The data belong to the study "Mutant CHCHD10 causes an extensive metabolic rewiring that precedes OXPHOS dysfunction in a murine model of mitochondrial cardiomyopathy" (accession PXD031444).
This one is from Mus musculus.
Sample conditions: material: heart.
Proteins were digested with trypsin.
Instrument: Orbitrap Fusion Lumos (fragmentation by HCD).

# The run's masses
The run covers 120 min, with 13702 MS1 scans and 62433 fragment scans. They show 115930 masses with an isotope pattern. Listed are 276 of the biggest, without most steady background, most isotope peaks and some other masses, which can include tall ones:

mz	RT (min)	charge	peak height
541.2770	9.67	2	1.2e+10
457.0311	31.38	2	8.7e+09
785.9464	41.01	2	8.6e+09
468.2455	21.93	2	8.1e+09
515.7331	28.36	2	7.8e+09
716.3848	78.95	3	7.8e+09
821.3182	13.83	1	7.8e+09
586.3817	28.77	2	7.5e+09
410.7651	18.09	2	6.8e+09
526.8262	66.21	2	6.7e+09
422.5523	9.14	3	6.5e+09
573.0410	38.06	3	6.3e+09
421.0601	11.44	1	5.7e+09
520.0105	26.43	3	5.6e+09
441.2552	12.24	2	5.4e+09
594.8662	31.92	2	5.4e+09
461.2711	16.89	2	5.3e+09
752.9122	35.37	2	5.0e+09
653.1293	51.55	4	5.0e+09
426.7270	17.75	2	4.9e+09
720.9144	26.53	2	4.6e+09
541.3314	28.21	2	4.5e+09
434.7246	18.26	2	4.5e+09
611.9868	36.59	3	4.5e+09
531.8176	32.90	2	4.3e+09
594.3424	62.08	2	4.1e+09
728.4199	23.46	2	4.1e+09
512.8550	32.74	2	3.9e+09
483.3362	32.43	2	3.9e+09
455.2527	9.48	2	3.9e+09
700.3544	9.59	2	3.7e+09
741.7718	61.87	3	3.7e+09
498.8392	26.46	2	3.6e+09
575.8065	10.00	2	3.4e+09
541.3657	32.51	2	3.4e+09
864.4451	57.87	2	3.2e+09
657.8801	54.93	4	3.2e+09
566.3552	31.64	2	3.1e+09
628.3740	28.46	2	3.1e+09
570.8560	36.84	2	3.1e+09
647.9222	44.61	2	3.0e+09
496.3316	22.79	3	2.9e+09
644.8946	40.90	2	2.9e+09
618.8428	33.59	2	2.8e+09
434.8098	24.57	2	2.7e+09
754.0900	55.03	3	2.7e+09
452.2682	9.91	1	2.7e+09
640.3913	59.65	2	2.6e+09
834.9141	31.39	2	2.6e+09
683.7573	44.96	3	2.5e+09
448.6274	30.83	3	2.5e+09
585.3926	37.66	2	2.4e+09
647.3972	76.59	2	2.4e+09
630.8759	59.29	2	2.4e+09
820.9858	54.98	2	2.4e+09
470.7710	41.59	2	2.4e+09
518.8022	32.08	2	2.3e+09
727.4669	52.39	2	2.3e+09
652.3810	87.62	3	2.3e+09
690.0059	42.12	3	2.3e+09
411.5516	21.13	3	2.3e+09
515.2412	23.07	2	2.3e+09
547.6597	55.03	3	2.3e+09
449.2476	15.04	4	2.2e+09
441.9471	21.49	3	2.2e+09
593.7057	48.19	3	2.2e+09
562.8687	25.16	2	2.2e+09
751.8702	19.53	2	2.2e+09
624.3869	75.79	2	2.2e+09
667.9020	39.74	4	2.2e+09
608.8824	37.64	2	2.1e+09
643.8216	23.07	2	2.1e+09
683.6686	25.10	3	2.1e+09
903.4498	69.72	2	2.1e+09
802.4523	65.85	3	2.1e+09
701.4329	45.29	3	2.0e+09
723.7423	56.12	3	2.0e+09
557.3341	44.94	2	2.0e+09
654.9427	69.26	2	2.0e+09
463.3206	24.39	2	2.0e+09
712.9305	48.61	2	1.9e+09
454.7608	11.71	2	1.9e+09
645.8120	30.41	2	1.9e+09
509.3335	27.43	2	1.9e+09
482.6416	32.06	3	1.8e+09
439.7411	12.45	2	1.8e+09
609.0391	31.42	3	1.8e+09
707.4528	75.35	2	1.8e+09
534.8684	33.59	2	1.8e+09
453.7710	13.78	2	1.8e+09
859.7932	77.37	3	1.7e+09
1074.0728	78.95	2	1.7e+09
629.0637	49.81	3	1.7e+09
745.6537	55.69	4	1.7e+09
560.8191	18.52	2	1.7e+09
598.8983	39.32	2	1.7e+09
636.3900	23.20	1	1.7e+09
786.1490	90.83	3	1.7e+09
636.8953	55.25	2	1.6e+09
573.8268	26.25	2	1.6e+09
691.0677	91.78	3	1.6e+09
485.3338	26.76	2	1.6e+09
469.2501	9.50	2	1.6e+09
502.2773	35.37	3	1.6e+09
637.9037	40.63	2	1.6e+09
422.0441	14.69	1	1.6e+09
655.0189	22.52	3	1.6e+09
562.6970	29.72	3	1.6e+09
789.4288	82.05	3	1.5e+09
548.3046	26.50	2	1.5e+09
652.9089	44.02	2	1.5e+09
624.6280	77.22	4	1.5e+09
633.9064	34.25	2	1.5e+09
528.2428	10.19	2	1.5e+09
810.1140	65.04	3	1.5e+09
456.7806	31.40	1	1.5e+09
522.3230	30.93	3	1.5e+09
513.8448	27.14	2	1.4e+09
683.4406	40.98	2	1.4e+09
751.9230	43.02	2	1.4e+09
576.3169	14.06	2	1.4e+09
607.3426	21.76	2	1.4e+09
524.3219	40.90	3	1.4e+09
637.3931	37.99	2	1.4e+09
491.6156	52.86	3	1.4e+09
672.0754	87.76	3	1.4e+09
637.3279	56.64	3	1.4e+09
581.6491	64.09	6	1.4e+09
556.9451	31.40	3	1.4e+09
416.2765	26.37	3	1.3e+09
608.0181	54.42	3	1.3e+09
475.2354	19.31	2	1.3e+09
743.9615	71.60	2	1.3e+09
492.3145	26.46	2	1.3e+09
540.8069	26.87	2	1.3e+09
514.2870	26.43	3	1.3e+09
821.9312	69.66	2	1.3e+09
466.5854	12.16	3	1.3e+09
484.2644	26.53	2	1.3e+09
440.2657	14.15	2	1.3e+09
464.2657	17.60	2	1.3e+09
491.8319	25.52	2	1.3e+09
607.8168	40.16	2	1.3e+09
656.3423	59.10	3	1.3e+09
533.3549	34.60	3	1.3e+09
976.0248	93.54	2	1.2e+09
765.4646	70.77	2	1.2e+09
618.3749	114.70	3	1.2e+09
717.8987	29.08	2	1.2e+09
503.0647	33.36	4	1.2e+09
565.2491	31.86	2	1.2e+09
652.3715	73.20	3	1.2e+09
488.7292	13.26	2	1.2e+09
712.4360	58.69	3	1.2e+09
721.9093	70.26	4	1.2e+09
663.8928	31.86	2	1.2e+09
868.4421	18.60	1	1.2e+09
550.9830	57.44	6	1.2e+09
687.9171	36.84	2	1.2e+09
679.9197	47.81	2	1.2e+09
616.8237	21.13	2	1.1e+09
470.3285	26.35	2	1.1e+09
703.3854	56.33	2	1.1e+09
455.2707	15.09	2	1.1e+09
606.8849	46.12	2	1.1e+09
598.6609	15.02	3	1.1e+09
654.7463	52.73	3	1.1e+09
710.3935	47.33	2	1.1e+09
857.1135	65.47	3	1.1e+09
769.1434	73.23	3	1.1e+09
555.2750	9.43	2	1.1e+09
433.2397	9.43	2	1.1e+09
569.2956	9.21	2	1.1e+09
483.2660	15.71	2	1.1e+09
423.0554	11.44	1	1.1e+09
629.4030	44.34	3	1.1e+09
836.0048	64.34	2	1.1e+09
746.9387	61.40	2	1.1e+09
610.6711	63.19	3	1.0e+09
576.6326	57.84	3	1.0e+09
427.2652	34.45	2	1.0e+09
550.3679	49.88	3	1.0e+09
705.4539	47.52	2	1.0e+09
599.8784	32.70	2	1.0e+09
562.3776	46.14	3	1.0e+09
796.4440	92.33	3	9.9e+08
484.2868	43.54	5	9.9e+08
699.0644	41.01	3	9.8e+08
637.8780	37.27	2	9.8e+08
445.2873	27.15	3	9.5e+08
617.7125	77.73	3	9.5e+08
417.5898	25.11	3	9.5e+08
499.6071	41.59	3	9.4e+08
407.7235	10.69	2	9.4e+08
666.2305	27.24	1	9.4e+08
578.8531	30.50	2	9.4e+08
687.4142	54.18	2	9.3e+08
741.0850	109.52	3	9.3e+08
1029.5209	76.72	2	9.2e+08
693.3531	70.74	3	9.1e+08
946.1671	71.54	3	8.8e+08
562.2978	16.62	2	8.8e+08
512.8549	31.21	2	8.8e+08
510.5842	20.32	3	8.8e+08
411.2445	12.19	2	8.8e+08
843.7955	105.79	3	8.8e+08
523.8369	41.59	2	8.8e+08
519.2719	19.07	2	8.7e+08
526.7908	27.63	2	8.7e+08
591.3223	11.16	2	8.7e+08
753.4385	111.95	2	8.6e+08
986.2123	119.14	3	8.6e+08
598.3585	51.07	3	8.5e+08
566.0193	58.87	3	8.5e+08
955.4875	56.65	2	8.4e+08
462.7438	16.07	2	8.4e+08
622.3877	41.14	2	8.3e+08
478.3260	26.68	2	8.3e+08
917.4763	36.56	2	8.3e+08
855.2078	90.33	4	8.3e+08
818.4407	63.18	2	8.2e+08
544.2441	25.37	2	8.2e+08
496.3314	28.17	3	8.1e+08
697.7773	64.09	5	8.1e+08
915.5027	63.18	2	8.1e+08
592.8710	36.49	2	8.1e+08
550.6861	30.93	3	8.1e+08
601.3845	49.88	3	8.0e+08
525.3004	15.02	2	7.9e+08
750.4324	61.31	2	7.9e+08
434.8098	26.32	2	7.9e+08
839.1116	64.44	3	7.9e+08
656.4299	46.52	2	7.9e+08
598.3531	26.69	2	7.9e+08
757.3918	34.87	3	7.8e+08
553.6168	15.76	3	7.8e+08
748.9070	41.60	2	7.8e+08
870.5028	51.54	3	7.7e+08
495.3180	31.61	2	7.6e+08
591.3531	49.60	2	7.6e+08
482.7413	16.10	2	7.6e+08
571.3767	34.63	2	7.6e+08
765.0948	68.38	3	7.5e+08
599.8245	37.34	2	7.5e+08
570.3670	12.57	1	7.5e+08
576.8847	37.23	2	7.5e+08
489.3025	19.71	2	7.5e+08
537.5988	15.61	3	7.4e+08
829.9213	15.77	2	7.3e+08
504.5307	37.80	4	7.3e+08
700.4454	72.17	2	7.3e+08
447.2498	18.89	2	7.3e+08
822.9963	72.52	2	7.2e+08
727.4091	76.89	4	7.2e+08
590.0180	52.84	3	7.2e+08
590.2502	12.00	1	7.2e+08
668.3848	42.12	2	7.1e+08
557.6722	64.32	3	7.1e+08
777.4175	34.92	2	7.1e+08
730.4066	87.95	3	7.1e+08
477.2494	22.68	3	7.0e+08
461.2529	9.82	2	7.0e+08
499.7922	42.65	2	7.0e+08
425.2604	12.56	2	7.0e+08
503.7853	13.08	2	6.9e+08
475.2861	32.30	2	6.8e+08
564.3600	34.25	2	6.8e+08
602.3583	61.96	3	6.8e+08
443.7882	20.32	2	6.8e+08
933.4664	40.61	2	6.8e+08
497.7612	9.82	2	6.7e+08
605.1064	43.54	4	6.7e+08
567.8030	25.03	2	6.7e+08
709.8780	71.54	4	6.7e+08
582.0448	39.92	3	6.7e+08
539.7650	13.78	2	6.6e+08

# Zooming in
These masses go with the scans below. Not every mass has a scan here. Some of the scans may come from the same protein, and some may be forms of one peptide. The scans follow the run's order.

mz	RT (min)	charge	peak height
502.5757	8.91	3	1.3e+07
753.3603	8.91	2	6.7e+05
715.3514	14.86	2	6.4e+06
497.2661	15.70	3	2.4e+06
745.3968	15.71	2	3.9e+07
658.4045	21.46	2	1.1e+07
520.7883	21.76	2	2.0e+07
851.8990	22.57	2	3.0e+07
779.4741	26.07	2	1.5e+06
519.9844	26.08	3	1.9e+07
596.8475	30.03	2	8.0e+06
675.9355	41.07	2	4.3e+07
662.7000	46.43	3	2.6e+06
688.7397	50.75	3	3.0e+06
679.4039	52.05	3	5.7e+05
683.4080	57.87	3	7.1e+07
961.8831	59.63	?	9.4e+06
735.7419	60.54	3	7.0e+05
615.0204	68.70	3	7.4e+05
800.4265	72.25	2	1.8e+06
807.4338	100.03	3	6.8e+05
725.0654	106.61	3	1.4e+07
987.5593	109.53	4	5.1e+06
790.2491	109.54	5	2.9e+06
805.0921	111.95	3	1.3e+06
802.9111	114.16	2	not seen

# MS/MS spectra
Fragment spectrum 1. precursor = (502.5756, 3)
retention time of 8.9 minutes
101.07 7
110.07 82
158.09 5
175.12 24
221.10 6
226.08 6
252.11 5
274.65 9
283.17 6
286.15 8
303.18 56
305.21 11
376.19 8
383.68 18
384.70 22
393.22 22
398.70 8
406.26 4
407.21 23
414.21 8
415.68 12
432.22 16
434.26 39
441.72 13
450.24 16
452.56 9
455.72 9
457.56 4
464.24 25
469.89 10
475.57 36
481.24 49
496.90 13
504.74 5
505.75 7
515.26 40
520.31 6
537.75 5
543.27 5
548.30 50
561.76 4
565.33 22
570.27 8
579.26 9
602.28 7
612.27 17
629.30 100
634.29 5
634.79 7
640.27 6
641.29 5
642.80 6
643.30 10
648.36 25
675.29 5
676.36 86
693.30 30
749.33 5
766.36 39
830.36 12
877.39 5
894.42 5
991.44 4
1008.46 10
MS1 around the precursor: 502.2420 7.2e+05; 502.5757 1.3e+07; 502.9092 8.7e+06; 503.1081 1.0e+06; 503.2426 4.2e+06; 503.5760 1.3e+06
Marked peaks:
  175.12 y1
  303.18 y2
  432.22 y3
  579.26 y4
  693.30 y5
  830.36 y6
  415.68 y6²⁺
  434.26 b1
  548.30 b2
  676.36 b3
  407.21 b4²⁺
  464.24 b5²⁺
  537.75 b6²⁺
  602.28 b7²⁺
  158.09 y1-NH3
  286.15 y2-NH3
  414.21 y3-H2O
  515.26 y4-CH4SO
  629.30 y5-CH4SO
  675.29 y5-H2O
  766.36 y6-CH4SO
  383.68 y6-CH4SO²⁺
  894.42 y7-CH4SO
  1008.46 y8-CH4SO
  398.70 b4-NH3²⁺
  455.72 b5-NH3²⁺
  406.26 a1
  520.31 a2
  648.36 a3
  481.24 parent-CH4SO³⁺
  496.90 parent-NH3³⁺
  252.11 int. HN
  101.07 Imm-Q
  110.07 Imm-H
  305.21 cleaved tag
Best candidate: (tmtpro)-ENQHNM(ox)EQR - 0.99
From: Caveolae-associated protein 2 (Cavin2, Q63918)

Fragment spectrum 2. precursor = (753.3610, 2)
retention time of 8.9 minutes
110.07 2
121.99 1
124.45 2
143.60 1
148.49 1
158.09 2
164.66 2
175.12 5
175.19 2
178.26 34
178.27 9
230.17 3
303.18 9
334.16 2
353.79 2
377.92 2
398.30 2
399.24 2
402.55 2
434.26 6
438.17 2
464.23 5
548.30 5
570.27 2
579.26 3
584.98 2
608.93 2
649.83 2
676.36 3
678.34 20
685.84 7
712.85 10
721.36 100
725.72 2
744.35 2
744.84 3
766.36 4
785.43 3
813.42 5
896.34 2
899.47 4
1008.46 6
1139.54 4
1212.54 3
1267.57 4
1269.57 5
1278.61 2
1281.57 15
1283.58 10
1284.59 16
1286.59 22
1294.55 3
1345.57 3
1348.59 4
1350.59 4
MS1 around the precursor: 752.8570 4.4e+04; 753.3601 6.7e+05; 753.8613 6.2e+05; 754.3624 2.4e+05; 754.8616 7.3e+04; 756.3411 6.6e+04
The same neutral mass as scan 1, in a different charge state and at about the same time. Recurring here: that scan's b1, b2, b3, b5²⁺, y1, y2 and y4.
Marked peaks:
  175.12 y1
  303.18 y2
  579.26 y4
  434.26 b1
  548.30 b2
  676.36 b3
  813.42 b4
  464.23 b5²⁺
  158.09 y1-NH3
  766.36 y6-CH4SO
  1008.46 y8-CH4SO
  1139.54 b7-CH4SO
  785.43 a4
  721.36 parent-CH4SO²⁺
  744.35 parent-H2O²⁺
  744.84 parent-NH3²⁺
  110.07 Imm-H
Best candidate: (tmtpro)-ENQHNM(ox)EQR - 0.90
From: Caveolae-associated protein 2 (Cavin2, Q63918)

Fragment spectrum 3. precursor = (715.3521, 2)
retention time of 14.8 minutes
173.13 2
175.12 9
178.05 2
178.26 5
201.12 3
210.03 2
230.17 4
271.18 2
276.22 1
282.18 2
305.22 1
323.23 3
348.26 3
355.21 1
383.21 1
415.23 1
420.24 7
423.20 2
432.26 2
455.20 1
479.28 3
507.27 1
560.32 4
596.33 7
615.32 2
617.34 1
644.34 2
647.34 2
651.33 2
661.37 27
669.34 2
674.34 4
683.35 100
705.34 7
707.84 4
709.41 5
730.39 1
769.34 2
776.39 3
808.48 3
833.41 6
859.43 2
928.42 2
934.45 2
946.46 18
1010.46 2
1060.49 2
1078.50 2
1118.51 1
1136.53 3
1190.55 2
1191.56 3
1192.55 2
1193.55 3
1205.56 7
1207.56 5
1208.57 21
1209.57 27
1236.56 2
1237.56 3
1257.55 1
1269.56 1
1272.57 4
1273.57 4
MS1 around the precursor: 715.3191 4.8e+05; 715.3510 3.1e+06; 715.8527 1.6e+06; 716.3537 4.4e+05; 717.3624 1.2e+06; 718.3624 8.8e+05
Marked peaks:
  175.12 y1
  432.26 y4
  560.32 y6
  661.37 y7
  776.39 y8
  1010.46 y10
  420.24 b1
  507.27 b2
  769.34 b4
  271.18 y2-NH3
  415.23 y4-NH3
  644.34 y7-NH3
  859.43 y9-CH4SO
  946.46 y10-CH4SO
  705.34 b4-CH4SO
  1078.50 b9-CH4SO
  1237.56 b10-H2O
  479.28 a2
  683.35 parent-CH4SO²⁺
  305.22 cleaved tag
Best candidate: (tmtpro)-DSM(ox)DTGAGSIR - 0.99
From: ATPase inhibitor, mitochondrial (Atp5if1, O35143)

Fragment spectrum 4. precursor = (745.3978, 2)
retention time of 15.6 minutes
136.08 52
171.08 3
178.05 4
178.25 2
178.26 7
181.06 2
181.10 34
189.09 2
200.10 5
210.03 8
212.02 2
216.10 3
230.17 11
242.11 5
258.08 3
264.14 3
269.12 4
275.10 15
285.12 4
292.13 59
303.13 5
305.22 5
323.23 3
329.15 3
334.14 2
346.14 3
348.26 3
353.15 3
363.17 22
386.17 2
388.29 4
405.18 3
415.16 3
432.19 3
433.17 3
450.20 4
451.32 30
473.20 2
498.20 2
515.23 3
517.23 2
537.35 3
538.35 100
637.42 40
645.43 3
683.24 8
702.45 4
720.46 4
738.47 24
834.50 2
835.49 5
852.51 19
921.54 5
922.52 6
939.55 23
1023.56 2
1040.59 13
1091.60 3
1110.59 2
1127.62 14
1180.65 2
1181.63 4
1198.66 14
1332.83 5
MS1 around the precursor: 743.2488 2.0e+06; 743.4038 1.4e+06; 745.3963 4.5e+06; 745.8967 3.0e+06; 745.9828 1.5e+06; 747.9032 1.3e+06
Marked peaks:
  451.32 y1
  538.35 y2
  637.42 y3
  738.47 y4
  852.51 y5
  939.55 y6
  1040.59 y7
  1127.62 y8
  1198.66 y9
  292.13 b2
  363.17 b3
  450.20 b4
  720.46 y4-H2O
  834.50 y5-H2O
  835.49 y5-NH3
  921.54 y6-H2O
  922.52 y6-NH3
  1023.56 y7-NH3
  1110.59 y8-NH3
  1180.65 y9-H2O
  1181.63 y9-NH3
  275.10 b2-NH3
  346.14 b3-NH3
  432.19 b4-H2O
  433.17 b4-NH3
  264.14 a2
  171.08 int. ST-H2O
  189.09 int. ST
  200.10 int. QA
  216.10 int. NT
  285.12 int. TSN-H2O
  303.13 int. TSN
  136.08 Imm-Y
  305.22 cleaved tag
Best candidate: YQASTSNTVSK(tmtpro) - 0.99
From: Caveolae-associated protein 2 (Cavin2, Q63918)

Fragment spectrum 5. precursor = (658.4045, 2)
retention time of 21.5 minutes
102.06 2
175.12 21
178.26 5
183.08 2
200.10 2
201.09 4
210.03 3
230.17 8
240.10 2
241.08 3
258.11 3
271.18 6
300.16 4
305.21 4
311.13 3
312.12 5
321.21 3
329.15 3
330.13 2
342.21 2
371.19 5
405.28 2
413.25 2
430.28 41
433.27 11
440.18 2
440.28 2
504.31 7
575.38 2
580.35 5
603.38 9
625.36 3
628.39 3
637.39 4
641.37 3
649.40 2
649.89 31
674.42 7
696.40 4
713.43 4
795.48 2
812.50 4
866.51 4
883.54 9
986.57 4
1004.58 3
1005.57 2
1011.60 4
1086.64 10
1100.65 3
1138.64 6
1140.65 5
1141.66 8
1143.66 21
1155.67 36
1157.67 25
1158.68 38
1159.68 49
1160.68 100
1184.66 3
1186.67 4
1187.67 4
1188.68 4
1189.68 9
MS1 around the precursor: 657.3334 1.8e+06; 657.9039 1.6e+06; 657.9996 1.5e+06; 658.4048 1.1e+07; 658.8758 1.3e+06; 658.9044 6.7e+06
Marked peaks: no ion series assigned
Best candidate: no confident match

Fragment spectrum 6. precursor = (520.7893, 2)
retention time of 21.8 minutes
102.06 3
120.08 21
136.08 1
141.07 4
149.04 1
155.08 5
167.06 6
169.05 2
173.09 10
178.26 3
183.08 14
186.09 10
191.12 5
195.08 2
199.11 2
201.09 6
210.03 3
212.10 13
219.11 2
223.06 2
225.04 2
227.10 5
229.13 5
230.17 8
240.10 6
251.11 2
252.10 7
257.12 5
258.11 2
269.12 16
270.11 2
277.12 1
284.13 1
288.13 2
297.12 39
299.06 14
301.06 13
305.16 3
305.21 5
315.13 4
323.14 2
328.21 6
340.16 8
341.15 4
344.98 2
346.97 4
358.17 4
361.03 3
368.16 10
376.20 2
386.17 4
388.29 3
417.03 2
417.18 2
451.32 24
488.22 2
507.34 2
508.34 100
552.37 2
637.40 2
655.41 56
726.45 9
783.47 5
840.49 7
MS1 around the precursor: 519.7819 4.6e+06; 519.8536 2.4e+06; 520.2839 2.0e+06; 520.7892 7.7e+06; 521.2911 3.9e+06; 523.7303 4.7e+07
Marked peaks:
  451.32 y1
  508.34 y2
  655.41 y3
  726.45 y4
  783.47 y5
  840.49 y6
  201.09 b2
  258.11 b3
  315.13 b4
  386.17 b5
  637.40 y3-H2O
  183.08 b2-H2O
  240.10 b3-H2O
  297.12 b4-H2O
  368.16 b5-H2O
  102.06 a1
  173.09 a2
  358.17 a5
  186.09 int. AGG
  191.12 int. AF-CO
  219.11 int. AF
  257.12 int. AGGA
  120.08 Imm-F
  305.21 cleaved tag
Best candidate: EAGGAFGK(tmtpro) - 0.99
From: ATPase inhibitor, mitochondrial (Atp5if1, O35143)

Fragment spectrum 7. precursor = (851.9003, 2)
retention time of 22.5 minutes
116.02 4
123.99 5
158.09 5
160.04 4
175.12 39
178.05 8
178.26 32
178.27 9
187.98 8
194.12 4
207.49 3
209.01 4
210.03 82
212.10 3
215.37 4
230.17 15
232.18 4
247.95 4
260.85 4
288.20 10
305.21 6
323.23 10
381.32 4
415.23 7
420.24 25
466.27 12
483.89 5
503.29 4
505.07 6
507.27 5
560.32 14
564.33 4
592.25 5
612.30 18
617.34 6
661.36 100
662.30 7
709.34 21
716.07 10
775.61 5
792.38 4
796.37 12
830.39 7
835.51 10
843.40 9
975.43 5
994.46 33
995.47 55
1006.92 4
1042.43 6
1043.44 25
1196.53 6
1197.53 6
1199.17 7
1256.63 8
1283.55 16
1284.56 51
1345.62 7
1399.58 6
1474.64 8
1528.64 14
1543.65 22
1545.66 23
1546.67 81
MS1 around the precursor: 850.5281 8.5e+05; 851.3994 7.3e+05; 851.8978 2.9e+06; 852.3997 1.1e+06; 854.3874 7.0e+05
Compared with scan 3, this peptide measures about 273.10 Da heavier. Shared peaks include scan 3's b1, b2, y1, y6 and y7. Shifted by that mass: that scan's b4 to 1042.43 (b7 here), y10 to 1283.55 (y13 here).
Marked peaks:
  175.12 y1
  288.20 y2
  503.29 y5
  560.32 y6
  661.36 y7
  994.46 y10
  1196.53 y12
  1283.55 y13
  420.24 b1
  507.27 b2
  709.34 b4
  796.37 b5
  1042.43 b7
  158.09 y1-NH3
  415.23 y4-NH3
  305.21 cleaved tag
  1197.53 y12 isotope
Best candidate: (tmtpro)-DSSDSMDTGAGSIR - 0.99
From: ATPase inhibitor, mitochondrial (Atp5if1, O35143)

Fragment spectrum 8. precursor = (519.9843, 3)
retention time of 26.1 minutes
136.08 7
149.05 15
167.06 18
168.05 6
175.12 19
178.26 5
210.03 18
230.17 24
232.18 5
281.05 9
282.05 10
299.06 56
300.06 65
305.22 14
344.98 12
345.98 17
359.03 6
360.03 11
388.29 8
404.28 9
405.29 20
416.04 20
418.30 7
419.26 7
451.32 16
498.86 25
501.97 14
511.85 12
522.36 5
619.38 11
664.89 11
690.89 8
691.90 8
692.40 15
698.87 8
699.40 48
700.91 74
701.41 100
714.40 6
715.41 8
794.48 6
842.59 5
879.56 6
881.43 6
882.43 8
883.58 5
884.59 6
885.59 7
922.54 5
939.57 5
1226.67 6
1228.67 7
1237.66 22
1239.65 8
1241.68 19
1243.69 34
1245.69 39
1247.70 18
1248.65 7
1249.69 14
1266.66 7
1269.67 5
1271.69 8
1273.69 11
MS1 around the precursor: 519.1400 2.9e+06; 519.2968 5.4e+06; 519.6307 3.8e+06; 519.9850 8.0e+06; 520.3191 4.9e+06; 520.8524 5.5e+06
Marked peaks:
  175.12 y1
  939.57 y5
  419.26 b1
  619.38 b3
  794.48 y4-NH3
  922.54 y5-NH3
  305.22 cleaved tag
Best candidate: (tmtpro)-NTVQGFK(tmtpro)R - 0.90
From: Heat shock 70 kDa protein 4 (Hspa4, Q61316)

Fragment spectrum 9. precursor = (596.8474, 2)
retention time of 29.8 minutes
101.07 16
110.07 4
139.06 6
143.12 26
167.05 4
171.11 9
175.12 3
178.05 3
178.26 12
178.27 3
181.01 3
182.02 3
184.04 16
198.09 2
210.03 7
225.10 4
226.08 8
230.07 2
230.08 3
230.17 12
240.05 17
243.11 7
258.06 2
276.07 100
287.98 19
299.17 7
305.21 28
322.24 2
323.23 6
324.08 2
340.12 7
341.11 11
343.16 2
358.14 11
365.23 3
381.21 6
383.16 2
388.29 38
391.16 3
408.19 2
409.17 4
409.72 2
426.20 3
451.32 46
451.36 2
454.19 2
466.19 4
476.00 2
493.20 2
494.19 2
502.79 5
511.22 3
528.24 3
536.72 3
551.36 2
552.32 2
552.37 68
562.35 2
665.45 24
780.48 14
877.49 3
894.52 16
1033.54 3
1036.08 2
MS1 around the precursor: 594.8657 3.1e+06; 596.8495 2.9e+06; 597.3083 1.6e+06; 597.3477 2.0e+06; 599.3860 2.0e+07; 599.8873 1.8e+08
Marked peaks:
  451.32 y1
  552.37 y2
  665.45 y3
  780.48 y4
  894.52 y5
  171.11 b2
  299.17 b3
  528.24 b5
  877.49 y5-NH3
  502.79 y6-H2O²⁺
  511.22 b5-NH3
  143.12 a2
  343.16 int. NDL
  358.14 int. QND
  101.07 Imm-Q
  305.21 cleaved tag
Best candidate: GIQNDLTK(tmtpro) - 0.99
From: Caveolae-associated protein 2 (Cavin2, Q63918)

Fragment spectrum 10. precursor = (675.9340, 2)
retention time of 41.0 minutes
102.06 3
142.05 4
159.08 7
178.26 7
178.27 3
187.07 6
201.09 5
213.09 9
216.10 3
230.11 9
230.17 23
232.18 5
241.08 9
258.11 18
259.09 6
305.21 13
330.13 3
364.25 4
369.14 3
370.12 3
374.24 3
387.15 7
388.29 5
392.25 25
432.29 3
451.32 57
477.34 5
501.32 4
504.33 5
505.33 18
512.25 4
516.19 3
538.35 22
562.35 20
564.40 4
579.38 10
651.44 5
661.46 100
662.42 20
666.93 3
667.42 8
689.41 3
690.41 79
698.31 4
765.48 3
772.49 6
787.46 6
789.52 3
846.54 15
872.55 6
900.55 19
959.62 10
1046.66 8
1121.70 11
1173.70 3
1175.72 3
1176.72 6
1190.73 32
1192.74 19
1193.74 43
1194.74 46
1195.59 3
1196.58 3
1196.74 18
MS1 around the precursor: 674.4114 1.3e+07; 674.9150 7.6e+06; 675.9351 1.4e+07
Marked peaks:
  451.32 y1
  564.40 y2
  661.46 y3
  789.52 y4
  846.54 y5
  959.62 y6
  392.25 b1
  505.33 b2
  562.35 b3
  690.41 b4
  787.46 b5
  900.55 b6
  772.49 y4-NH3
  364.25 a1
  477.34 a2
  662.42 a4
  872.55 a6
  666.93 parent-H2O²⁺
  667.42 parent-NH3²⁺
  305.21 cleaved tag
Best candidate: (tmtpro)-SLGQPIK(tmtpro) - 0.99
From: Heat shock 70 kDa protein 4 (Hspa4, Q61316)

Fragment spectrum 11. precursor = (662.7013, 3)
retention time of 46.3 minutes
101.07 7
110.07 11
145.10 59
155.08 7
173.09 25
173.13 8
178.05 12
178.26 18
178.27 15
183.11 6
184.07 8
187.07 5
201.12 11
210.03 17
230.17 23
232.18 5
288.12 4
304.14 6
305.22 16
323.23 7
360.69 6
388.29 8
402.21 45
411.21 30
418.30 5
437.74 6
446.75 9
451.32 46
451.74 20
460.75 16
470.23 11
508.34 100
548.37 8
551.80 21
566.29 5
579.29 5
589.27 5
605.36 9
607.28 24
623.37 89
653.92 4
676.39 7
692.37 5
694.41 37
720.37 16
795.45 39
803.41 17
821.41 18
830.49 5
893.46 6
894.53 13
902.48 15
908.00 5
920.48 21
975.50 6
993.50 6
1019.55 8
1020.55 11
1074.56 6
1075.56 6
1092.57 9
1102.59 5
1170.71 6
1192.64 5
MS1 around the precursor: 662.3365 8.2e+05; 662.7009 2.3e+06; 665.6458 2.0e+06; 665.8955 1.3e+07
Marked peaks:
  451.32 y1
  508.34 y2
  623.37 y3
  694.41 y4
  795.45 y5
  894.53 y6
  173.09 b2
  993.50 b10
  1092.57 b11
  605.36 y3-H2O
  676.39 y4-H2O
  155.08 b2-H2O
  975.50 b10-H2O
  1074.56 b11-H2O
  145.10 a2
  173.13 int. SL-CO
  183.11 int. SL-H2O
  187.07 int. AD
  201.12 int. SL
  288.12 int. TAD
  470.23 int. PGSLD
  607.28 int. PGSLDH
  110.07 Imm-H
  305.22 cleaved tag
  1075.56 b11-H2O isotope
Best candidate: TAPGSLDHITVVTADGK(tmtpro) - 0.99
From: Ribosome-recycling factor, mitochondrial (Mrrf, Q9D6S7)

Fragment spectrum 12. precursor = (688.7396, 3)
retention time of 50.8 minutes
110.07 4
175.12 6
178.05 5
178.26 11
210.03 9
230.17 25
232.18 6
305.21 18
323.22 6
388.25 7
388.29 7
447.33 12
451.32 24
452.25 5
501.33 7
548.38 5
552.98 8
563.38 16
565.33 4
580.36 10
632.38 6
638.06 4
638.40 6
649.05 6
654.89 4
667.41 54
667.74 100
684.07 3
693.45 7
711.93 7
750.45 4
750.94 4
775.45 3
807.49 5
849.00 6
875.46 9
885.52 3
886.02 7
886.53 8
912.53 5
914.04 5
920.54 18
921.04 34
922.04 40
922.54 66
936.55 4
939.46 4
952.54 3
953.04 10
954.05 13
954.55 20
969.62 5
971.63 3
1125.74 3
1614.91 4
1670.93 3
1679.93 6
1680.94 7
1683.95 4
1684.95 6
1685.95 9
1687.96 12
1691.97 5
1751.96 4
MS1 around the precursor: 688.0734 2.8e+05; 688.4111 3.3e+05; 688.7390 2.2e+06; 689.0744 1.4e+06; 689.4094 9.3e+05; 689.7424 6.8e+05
Marked peaks:
  451.32 y1
  580.36 y2
  693.45 y3
  1125.74 y4
  563.38 y4²⁺
  750.45 y7²⁺
  452.25 b1
  565.33 b2
  939.46 b5
  501.33 b2-CH4SO
  632.38 b3-CH4SO
  875.46 b5-CH4SO
  667.41 parent-CH4SO³⁺
  305.21 cleaved tag
  667.74 parent-CH4SO³⁺ isotope
Best candidate: (tmtpro)-M(ox)IMQDK(tmtpro)LEK(tmtpro) - 0.90
From: Heat shock 70 kDa protein 4 (Hspa4, Q61316) (or a close relative)

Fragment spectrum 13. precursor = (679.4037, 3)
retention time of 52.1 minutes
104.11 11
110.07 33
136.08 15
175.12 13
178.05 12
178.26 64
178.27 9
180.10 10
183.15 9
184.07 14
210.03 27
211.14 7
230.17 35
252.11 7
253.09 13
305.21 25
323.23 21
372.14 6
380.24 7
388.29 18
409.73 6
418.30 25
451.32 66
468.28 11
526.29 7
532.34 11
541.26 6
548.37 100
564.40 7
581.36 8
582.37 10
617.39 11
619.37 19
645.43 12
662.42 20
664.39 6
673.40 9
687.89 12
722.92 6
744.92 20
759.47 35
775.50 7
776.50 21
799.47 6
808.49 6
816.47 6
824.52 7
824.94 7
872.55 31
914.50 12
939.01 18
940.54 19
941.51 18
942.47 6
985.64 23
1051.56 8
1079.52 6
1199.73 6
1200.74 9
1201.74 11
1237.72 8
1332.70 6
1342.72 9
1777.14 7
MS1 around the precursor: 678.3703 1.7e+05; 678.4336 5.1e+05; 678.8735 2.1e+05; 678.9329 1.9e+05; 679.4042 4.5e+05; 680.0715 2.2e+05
Marked peaks:
  451.32 y1
  548.37 y2
  662.42 y3
  799.47 y4
  914.50 y5
  1051.56 y6
  526.29 y6²⁺
  418.30 b1
  532.34 b2
  645.43 b3
  759.47 b4
  872.55 b5
  985.64 b6
  1237.72 b8
  619.37 b8²⁺
  687.89 b9²⁺
  744.92 b10²⁺
  673.40 parent-H2O³⁺
  252.11 int. HN
  253.09 int. HD
  110.07 Imm-H
  305.21 cleaved tag
Best candidate: (tmtpro)-INLNLIHDHNPK(tmtpro) - 0.99
From: Elongator complex protein 1 (Elp1, Q7TT37)

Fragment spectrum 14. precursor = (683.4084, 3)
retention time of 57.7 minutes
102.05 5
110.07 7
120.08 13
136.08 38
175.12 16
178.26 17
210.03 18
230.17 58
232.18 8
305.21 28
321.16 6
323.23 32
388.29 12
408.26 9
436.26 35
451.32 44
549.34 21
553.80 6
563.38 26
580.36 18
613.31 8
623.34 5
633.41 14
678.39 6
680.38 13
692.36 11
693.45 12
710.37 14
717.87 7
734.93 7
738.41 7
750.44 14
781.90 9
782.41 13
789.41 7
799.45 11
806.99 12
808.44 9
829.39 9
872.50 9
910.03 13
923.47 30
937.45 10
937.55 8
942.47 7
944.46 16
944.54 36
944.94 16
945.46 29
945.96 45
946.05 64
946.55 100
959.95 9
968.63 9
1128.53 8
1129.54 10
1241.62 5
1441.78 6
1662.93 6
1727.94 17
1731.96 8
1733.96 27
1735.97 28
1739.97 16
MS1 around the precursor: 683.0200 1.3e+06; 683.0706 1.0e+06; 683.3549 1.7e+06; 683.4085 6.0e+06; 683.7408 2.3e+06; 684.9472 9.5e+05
Compared with scan 12, this peptide measures about 15.99 Da lighter. The peaks in common include scan 12's y1, y2, y3, y4²⁺ and y7²⁺. Shifted by that mass: scan 12's b1 to 436.26, b2 to 549.34, b5 to 923.47.
Marked peaks:
  451.32 y1
  580.36 y2
  693.45 y3
  563.38 y4²⁺
  750.44 y7²⁺
  806.99 y8²⁺
  436.26 b1
  549.34 b2
  680.38 b3
  808.44 b4
  923.47 b5
  678.39 b6²⁺
  734.93 b7²⁺
  799.45 b8²⁺
  408.26 a1
  102.05 Imm-E
  305.21 cleaved tag
Best candidate: (tmtpro)-MIMQDK(tmtpro)LEK(tmtpro) - 0.99
From: Heat shock 70 kDa protein 4 (Hspa4, Q61316) (or a close relative)
Likely interfering peptide: (tmtpro)-SREELGELSEQFYR, charge 3, m/z 683.02; its peaks: y1 175.12, y4 613.31, y6 829.39, y7 942.47, y9 1128.53, y10 1241.62

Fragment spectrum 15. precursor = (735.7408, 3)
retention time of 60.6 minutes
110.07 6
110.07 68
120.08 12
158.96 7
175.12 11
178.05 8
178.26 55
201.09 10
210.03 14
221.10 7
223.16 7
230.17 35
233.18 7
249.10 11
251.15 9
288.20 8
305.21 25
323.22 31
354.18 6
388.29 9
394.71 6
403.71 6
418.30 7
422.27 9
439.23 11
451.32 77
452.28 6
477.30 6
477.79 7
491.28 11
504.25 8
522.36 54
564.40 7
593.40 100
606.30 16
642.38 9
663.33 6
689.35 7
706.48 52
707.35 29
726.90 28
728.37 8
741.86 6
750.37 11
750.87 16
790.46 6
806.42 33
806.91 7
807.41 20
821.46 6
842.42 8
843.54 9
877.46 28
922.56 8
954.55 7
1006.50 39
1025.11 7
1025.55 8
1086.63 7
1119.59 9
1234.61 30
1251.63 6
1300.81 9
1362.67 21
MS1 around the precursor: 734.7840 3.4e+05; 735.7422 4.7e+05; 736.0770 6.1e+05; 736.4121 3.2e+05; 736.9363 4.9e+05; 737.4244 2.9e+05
Marked peaks:
  451.32 y1
  522.36 y2
  593.40 y3
  706.48 y4
  843.54 y5
  422.27 y5²⁺
  1086.63 y7
  491.28 b2
  606.30 b3
  707.35 b4
  806.42 b5
  877.46 b6
  1006.50 b7
  1119.59 b8
  1234.61 b9
  1362.67 b10
  750.37 b11²⁺
  806.91 b12²⁺
  842.42 b13²⁺
  477.79 y6-NH3²⁺
  689.35 b4-H2O
  201.09 int. AE
  223.16 int. HL-CO
  251.15 int. HL
  110.07 Imm-H
  305.21 cleaved tag
  750.87 b11²⁺ isotope
Best candidate: (tmtpro)-ADDTVAELDQHLAAK(tmtpro) - 0.99
From: Ribosome-recycling factor, mitochondrial (Mrrf, Q9D6S7)

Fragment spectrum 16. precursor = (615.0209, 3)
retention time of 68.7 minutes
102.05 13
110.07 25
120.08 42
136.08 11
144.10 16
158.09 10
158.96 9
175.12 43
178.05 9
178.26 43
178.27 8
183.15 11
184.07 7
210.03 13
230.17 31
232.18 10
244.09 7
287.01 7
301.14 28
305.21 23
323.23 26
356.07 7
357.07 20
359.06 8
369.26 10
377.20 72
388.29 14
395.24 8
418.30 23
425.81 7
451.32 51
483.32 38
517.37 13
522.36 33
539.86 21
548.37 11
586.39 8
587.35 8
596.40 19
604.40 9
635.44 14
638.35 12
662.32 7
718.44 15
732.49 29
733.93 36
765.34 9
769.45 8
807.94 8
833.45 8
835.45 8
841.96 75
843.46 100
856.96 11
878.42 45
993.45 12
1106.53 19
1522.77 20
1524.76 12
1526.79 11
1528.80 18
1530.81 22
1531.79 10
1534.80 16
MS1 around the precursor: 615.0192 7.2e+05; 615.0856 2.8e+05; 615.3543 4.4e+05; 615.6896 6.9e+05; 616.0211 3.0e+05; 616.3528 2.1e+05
Marked peaks:
  175.12 y1
  377.20 y3
  765.34 y6
  878.42 y7
  993.45 y8
  1106.53 y9
  369.26 b1²⁺
  425.81 b2²⁺
  483.32 b3²⁺
  539.86 b4²⁺
  596.40 b5²⁺
  733.93 b7²⁺
  769.45 b8²⁺
  158.09 y1-NH3
  305.21 cleaved tag
Best candidate: (tmtpro)-K(tmtpro)LDLIC(cam)DAMR - 0.99
From: Elongator complex protein 1 (Elp1, Q7TT37)

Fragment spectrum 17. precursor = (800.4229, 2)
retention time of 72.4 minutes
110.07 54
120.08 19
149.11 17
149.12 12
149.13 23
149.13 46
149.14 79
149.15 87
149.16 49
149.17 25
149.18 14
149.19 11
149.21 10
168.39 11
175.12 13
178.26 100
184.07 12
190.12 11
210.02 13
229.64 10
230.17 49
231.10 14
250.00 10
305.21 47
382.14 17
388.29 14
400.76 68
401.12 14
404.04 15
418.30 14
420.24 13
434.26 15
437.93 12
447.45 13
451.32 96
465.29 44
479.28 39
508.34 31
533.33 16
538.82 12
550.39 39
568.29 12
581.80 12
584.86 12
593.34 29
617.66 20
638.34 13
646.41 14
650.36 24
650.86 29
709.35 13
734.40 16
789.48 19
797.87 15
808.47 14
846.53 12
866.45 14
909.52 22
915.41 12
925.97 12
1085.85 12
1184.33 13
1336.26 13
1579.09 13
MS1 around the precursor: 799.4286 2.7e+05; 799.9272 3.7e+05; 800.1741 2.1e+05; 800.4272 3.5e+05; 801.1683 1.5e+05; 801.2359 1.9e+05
Marked peaks: no ion series assigned
Best candidate: no reliable match

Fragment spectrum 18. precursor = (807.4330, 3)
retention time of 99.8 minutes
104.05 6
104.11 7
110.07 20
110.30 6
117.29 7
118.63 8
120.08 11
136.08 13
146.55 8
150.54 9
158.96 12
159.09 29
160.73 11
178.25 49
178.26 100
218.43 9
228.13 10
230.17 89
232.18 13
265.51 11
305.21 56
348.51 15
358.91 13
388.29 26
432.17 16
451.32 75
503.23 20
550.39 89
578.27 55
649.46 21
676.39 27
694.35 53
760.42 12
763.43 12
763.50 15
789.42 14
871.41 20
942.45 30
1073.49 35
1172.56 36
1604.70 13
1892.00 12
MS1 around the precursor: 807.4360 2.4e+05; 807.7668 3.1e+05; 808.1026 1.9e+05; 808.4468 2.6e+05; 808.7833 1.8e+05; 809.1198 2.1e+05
Marked peaks:
  451.32 y1
  550.39 y2
  649.46 y3
  763.50 y4
  432.17 b3
  871.41 b8
  942.45 b9
  1073.49 b10
  1172.56 b11
  104.05 Imm-M
  110.07 Imm-H
  136.08 Imm-Y
  159.09 Imm-W
  305.21 cleaved tag
Best candidate: YMHSGPVVAMVWEGLNVVK(tmtpro) - 0.99
From: a variant or close relative of Nucleoside diphosphate kinase B (Nme2, Q01768)

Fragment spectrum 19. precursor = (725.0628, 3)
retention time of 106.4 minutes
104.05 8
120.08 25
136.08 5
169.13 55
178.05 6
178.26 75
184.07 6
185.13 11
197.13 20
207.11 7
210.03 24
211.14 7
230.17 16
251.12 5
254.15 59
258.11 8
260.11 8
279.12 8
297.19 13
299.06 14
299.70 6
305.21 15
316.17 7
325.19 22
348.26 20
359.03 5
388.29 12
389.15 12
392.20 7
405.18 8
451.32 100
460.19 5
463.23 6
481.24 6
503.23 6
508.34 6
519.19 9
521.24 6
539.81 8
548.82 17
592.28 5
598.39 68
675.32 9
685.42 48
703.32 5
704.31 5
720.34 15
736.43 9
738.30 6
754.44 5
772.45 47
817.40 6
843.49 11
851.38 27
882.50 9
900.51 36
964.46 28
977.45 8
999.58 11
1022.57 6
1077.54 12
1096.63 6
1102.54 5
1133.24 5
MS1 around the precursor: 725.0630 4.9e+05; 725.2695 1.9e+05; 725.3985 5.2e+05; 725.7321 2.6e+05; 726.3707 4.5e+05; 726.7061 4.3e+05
Marked peaks: no ion series assigned
Best candidate: no confident match

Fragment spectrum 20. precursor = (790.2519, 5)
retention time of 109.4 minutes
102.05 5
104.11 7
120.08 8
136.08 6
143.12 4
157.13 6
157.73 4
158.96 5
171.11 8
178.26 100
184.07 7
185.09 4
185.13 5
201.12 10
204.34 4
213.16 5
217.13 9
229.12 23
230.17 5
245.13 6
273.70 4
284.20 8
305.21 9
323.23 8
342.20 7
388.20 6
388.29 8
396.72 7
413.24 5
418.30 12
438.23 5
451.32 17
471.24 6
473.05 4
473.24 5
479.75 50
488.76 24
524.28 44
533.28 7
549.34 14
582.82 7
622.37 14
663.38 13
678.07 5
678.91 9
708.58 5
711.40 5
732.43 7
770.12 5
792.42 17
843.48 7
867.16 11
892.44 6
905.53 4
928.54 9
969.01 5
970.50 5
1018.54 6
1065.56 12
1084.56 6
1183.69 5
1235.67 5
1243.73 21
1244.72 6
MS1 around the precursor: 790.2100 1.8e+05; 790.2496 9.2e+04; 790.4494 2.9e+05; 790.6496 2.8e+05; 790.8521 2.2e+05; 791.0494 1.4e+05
Marked peaks:
  1243.73 y8
  622.37 y8²⁺
  678.91 y9²⁺
  678.07 y12³⁺
  732.43 y13³⁺
  770.12 y14³⁺
  843.48 y16³⁺
  867.16 y17³⁺
  928.54 y19³⁺
  418.30 b1
  549.34 b2
  663.38 b3
  792.42 b4
  1065.56 b7
  1235.67 b9
  284.20 int. VAL
  102.05 Imm-E
  136.08 Imm-Y
  305.21 cleaved tag
Best candidate: (tmtpro)-LMNETTAVALAYGIYK(tmtpro)QDLPALEEK(tmtpro)PR - 0.99
From: Heat shock 70 kDa protein 4 (Hspa4, Q61316)

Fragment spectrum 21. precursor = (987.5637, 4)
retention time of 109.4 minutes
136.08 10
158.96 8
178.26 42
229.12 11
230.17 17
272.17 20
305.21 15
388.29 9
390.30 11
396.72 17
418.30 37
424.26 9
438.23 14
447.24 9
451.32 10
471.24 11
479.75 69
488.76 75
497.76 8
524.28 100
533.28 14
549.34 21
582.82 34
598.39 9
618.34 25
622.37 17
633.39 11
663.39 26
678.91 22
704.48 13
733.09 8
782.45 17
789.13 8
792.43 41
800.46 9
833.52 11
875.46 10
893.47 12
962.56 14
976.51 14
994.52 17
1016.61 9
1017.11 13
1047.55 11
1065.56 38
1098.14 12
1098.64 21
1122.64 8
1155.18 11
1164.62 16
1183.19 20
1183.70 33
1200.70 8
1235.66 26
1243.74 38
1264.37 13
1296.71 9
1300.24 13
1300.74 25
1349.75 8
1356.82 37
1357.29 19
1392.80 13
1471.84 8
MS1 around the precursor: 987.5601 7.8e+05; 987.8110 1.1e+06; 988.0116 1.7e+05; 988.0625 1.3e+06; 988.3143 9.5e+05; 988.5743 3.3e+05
Same neutral mass as scan 20, in a different charge state and at about the same time. Recurring here: scan 20's b2, b3, b4, b7, b9, y8, y8²⁺ and y9²⁺.
Marked peaks:
  272.17 y2
  704.48 y3
  833.52 y4
  962.56 y5
  1243.74 y8
  622.37 y8²⁺
  1356.82 y9
  678.91 y9²⁺
  1471.84 y10
  800.46 y11²⁺
  1016.61 y12²⁺
  1098.14 y13²⁺
  1183.19 y15²⁺
  789.13 y15³⁺
  1300.24 y17²⁺
  418.30 b1
  549.34 b2
  663.39 b3
  792.43 b4
  893.47 b5
  994.52 b6
  1065.56 b7
  1164.62 b8
  1235.66 b9
  875.46 b5-H2O
  976.51 b6-H2O
  1047.55 b7-H2O
  390.30 a1
  229.12 int. DL
  136.08 Imm-Y
  305.21 cleaved tag
  1017.11 y12²⁺ isotope
  1098.64 y13²⁺ isotope
  1183.70 y15²⁺ isotope
  1300.74 y17²⁺ isotope
Best candidate: (tmtpro)-LMNETTAVALAYGIYK(tmtpro)QDLPALEEK(tmtpro)PR - 0.99
From: Heat shock 70 kDa protein 4 (Hspa4, Q61316)

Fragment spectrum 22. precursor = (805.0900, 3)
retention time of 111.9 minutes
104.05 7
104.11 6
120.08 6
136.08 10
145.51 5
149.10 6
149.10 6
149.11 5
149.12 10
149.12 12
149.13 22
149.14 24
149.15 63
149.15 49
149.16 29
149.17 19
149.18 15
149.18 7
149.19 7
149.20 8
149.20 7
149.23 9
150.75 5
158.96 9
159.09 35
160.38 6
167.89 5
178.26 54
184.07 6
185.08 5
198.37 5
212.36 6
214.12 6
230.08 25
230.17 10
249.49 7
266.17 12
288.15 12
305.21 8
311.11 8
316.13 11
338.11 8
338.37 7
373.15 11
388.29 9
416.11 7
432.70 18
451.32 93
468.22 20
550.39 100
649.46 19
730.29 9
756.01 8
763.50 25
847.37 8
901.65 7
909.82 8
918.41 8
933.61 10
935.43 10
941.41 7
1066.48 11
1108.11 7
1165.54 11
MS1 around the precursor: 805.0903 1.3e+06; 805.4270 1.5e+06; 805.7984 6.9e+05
Marked peaks:
  451.32 y1
  550.39 y2
  649.46 y3
  763.50 y4
  933.61 y6
  311.11 b2
  935.43 b9
  1066.48 b10
  1165.54 b11
  847.37 b8-NH3
  918.41 b9-NH3
  373.15 int. WEG
  104.05 Imm-M
  136.08 Imm-Y
  159.09 Imm-W
  305.21 cleaved tag
Best candidate: YM(ox)NSGPVVAMVWEGLNVVK(tmtpro) - 0.98
From: Nucleoside diphosphate kinase B (Nme2, Q01768)

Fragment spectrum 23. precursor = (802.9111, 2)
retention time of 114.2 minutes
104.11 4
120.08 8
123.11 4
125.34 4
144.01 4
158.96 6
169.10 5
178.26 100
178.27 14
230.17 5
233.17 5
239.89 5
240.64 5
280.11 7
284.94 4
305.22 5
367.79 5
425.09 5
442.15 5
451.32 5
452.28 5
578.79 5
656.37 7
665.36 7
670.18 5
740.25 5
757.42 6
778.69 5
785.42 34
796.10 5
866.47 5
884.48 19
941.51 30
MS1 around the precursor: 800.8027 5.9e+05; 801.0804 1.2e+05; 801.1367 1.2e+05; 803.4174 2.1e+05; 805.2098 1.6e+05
Marked peaks:
  452.28 b1
  656.37 b3
  785.42 b4
  884.48 b5
  941.51 b6
  866.47 b5-H2O
  757.42 a4
  120.08 Imm-F
  305.22 cleaved tag
Best candidate: (tmtpro)-FGFEVGPAC(cam)FLG - 0.90
From: Collagen alpha-1(V) chain (Col5a1, O88207) (or a close relative)

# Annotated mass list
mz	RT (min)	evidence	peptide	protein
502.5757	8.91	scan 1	(tmtpro)-ENQHNM(ox)EQR	Cavin2
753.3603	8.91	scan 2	(tmtpro)-ENQHNM(ox)EQR	Cavin2
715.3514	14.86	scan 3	(tmtpro)-DSM(ox)DTGAGSIR	Atp5if1
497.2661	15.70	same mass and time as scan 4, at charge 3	YQASTSNTVSK(tmtpro)	Cavin2
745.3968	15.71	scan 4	YQASTSNTVSK(tmtpro)	Cavin2
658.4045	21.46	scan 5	not assigned	-
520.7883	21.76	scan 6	EAGGAFGK(tmtpro)	Atp5if1
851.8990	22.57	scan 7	(tmtpro)-DSSDSMDTGAGSIR	Atp5if1
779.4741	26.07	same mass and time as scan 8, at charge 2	(tmtpro)-NTVQGFK(tmtpro)R	Hspa4
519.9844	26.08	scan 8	(tmtpro)-NTVQGFK(tmtpro)R	Hspa4
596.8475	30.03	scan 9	GIQNDLTK(tmtpro)	Cavin2
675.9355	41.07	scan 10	(tmtpro)-SLGQPIK(tmtpro)	Hspa4
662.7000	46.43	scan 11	TAPGSLDHITVVTADGK(tmtpro)	Mrrf
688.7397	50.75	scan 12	(tmtpro)-M(ox)IMQDK(tmtpro)LEK(tmtpro)	Hspa4 (or a close relative)
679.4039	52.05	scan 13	(tmtpro)-INLNLIHDHNPK(tmtpro)	Elp1
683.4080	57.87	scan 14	(tmtpro)-MIMQDK(tmtpro)LEK(tmtpro)	Hspa4 (or a close relative)
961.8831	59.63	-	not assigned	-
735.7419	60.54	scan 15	(tmtpro)-ADDTVAELDQHLAAK(tmtpro)	Mrrf
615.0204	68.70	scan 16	(tmtpro)-K(tmtpro)LDLIC(cam)DAMR	Elp1
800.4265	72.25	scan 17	not assigned	-
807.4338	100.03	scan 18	YMHSGPVVAMVWEGLNVVK(tmtpro)	a variant or close relative of Nme2
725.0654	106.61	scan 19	not assigned	-
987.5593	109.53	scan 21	(tmtpro)-LMNETTAVALAYGIYK(tmtpro)QDLPALEEK(tmtpro)PR	Hspa4
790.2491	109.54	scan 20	(tmtpro)-LMNETTAVALAYGIYK(tmtpro)QDLPALEEK(tmtpro)PR	Hspa4
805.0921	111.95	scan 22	YM(ox)NSGPVVAMVWEGLNVVK(tmtpro)	Nme2
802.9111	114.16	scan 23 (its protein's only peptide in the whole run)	(tmtpro)-FGFEVGPAC(cam)FLG	Col5a1 (or a close relative) (rests on one peptide)

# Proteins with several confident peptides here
- Scans 1, 2, 4 and 9: 3 peptides of Caveolae-associated protein 2 (Cavin2, Q63918). These scans cover residues 74-82, 92-99 and 103-113 of its 418 residues.
- Scans 3, 6 and 7: 3 peptides of ATPase inhibitor, mitochondrial (Atp5if1, O35143). These scans cover residues 28-49 of its 106 residues.
- Scans 8, 10, 12, 14, 20 and 21: 4 peptides of Heat shock 70 kDa protein 4 (Hspa4, Q61316). These scans cover residues 62-69, 170-196, 605-613 and 681-687 of its 841 residues. 1 of the peptides could also come from a close relative.
- Scans 11 and 15: 2 peptides of Ribosome-recycling factor, mitochondrial (Mrrf, Q9D6S7). These scans cover residues 111-127 and 242-256 of its 262 residues.
- Scans 13 and 16: 2 peptides of Elongator complex protein 1 (Elp1, Q7TT37). These scans cover residues 751-762 and 816-825 of its 1333 residues.
- Scans 18 and 22: 2 peptides of Nucleoside diphosphate kinase B (Nme2, Q01768) or of its close relatives.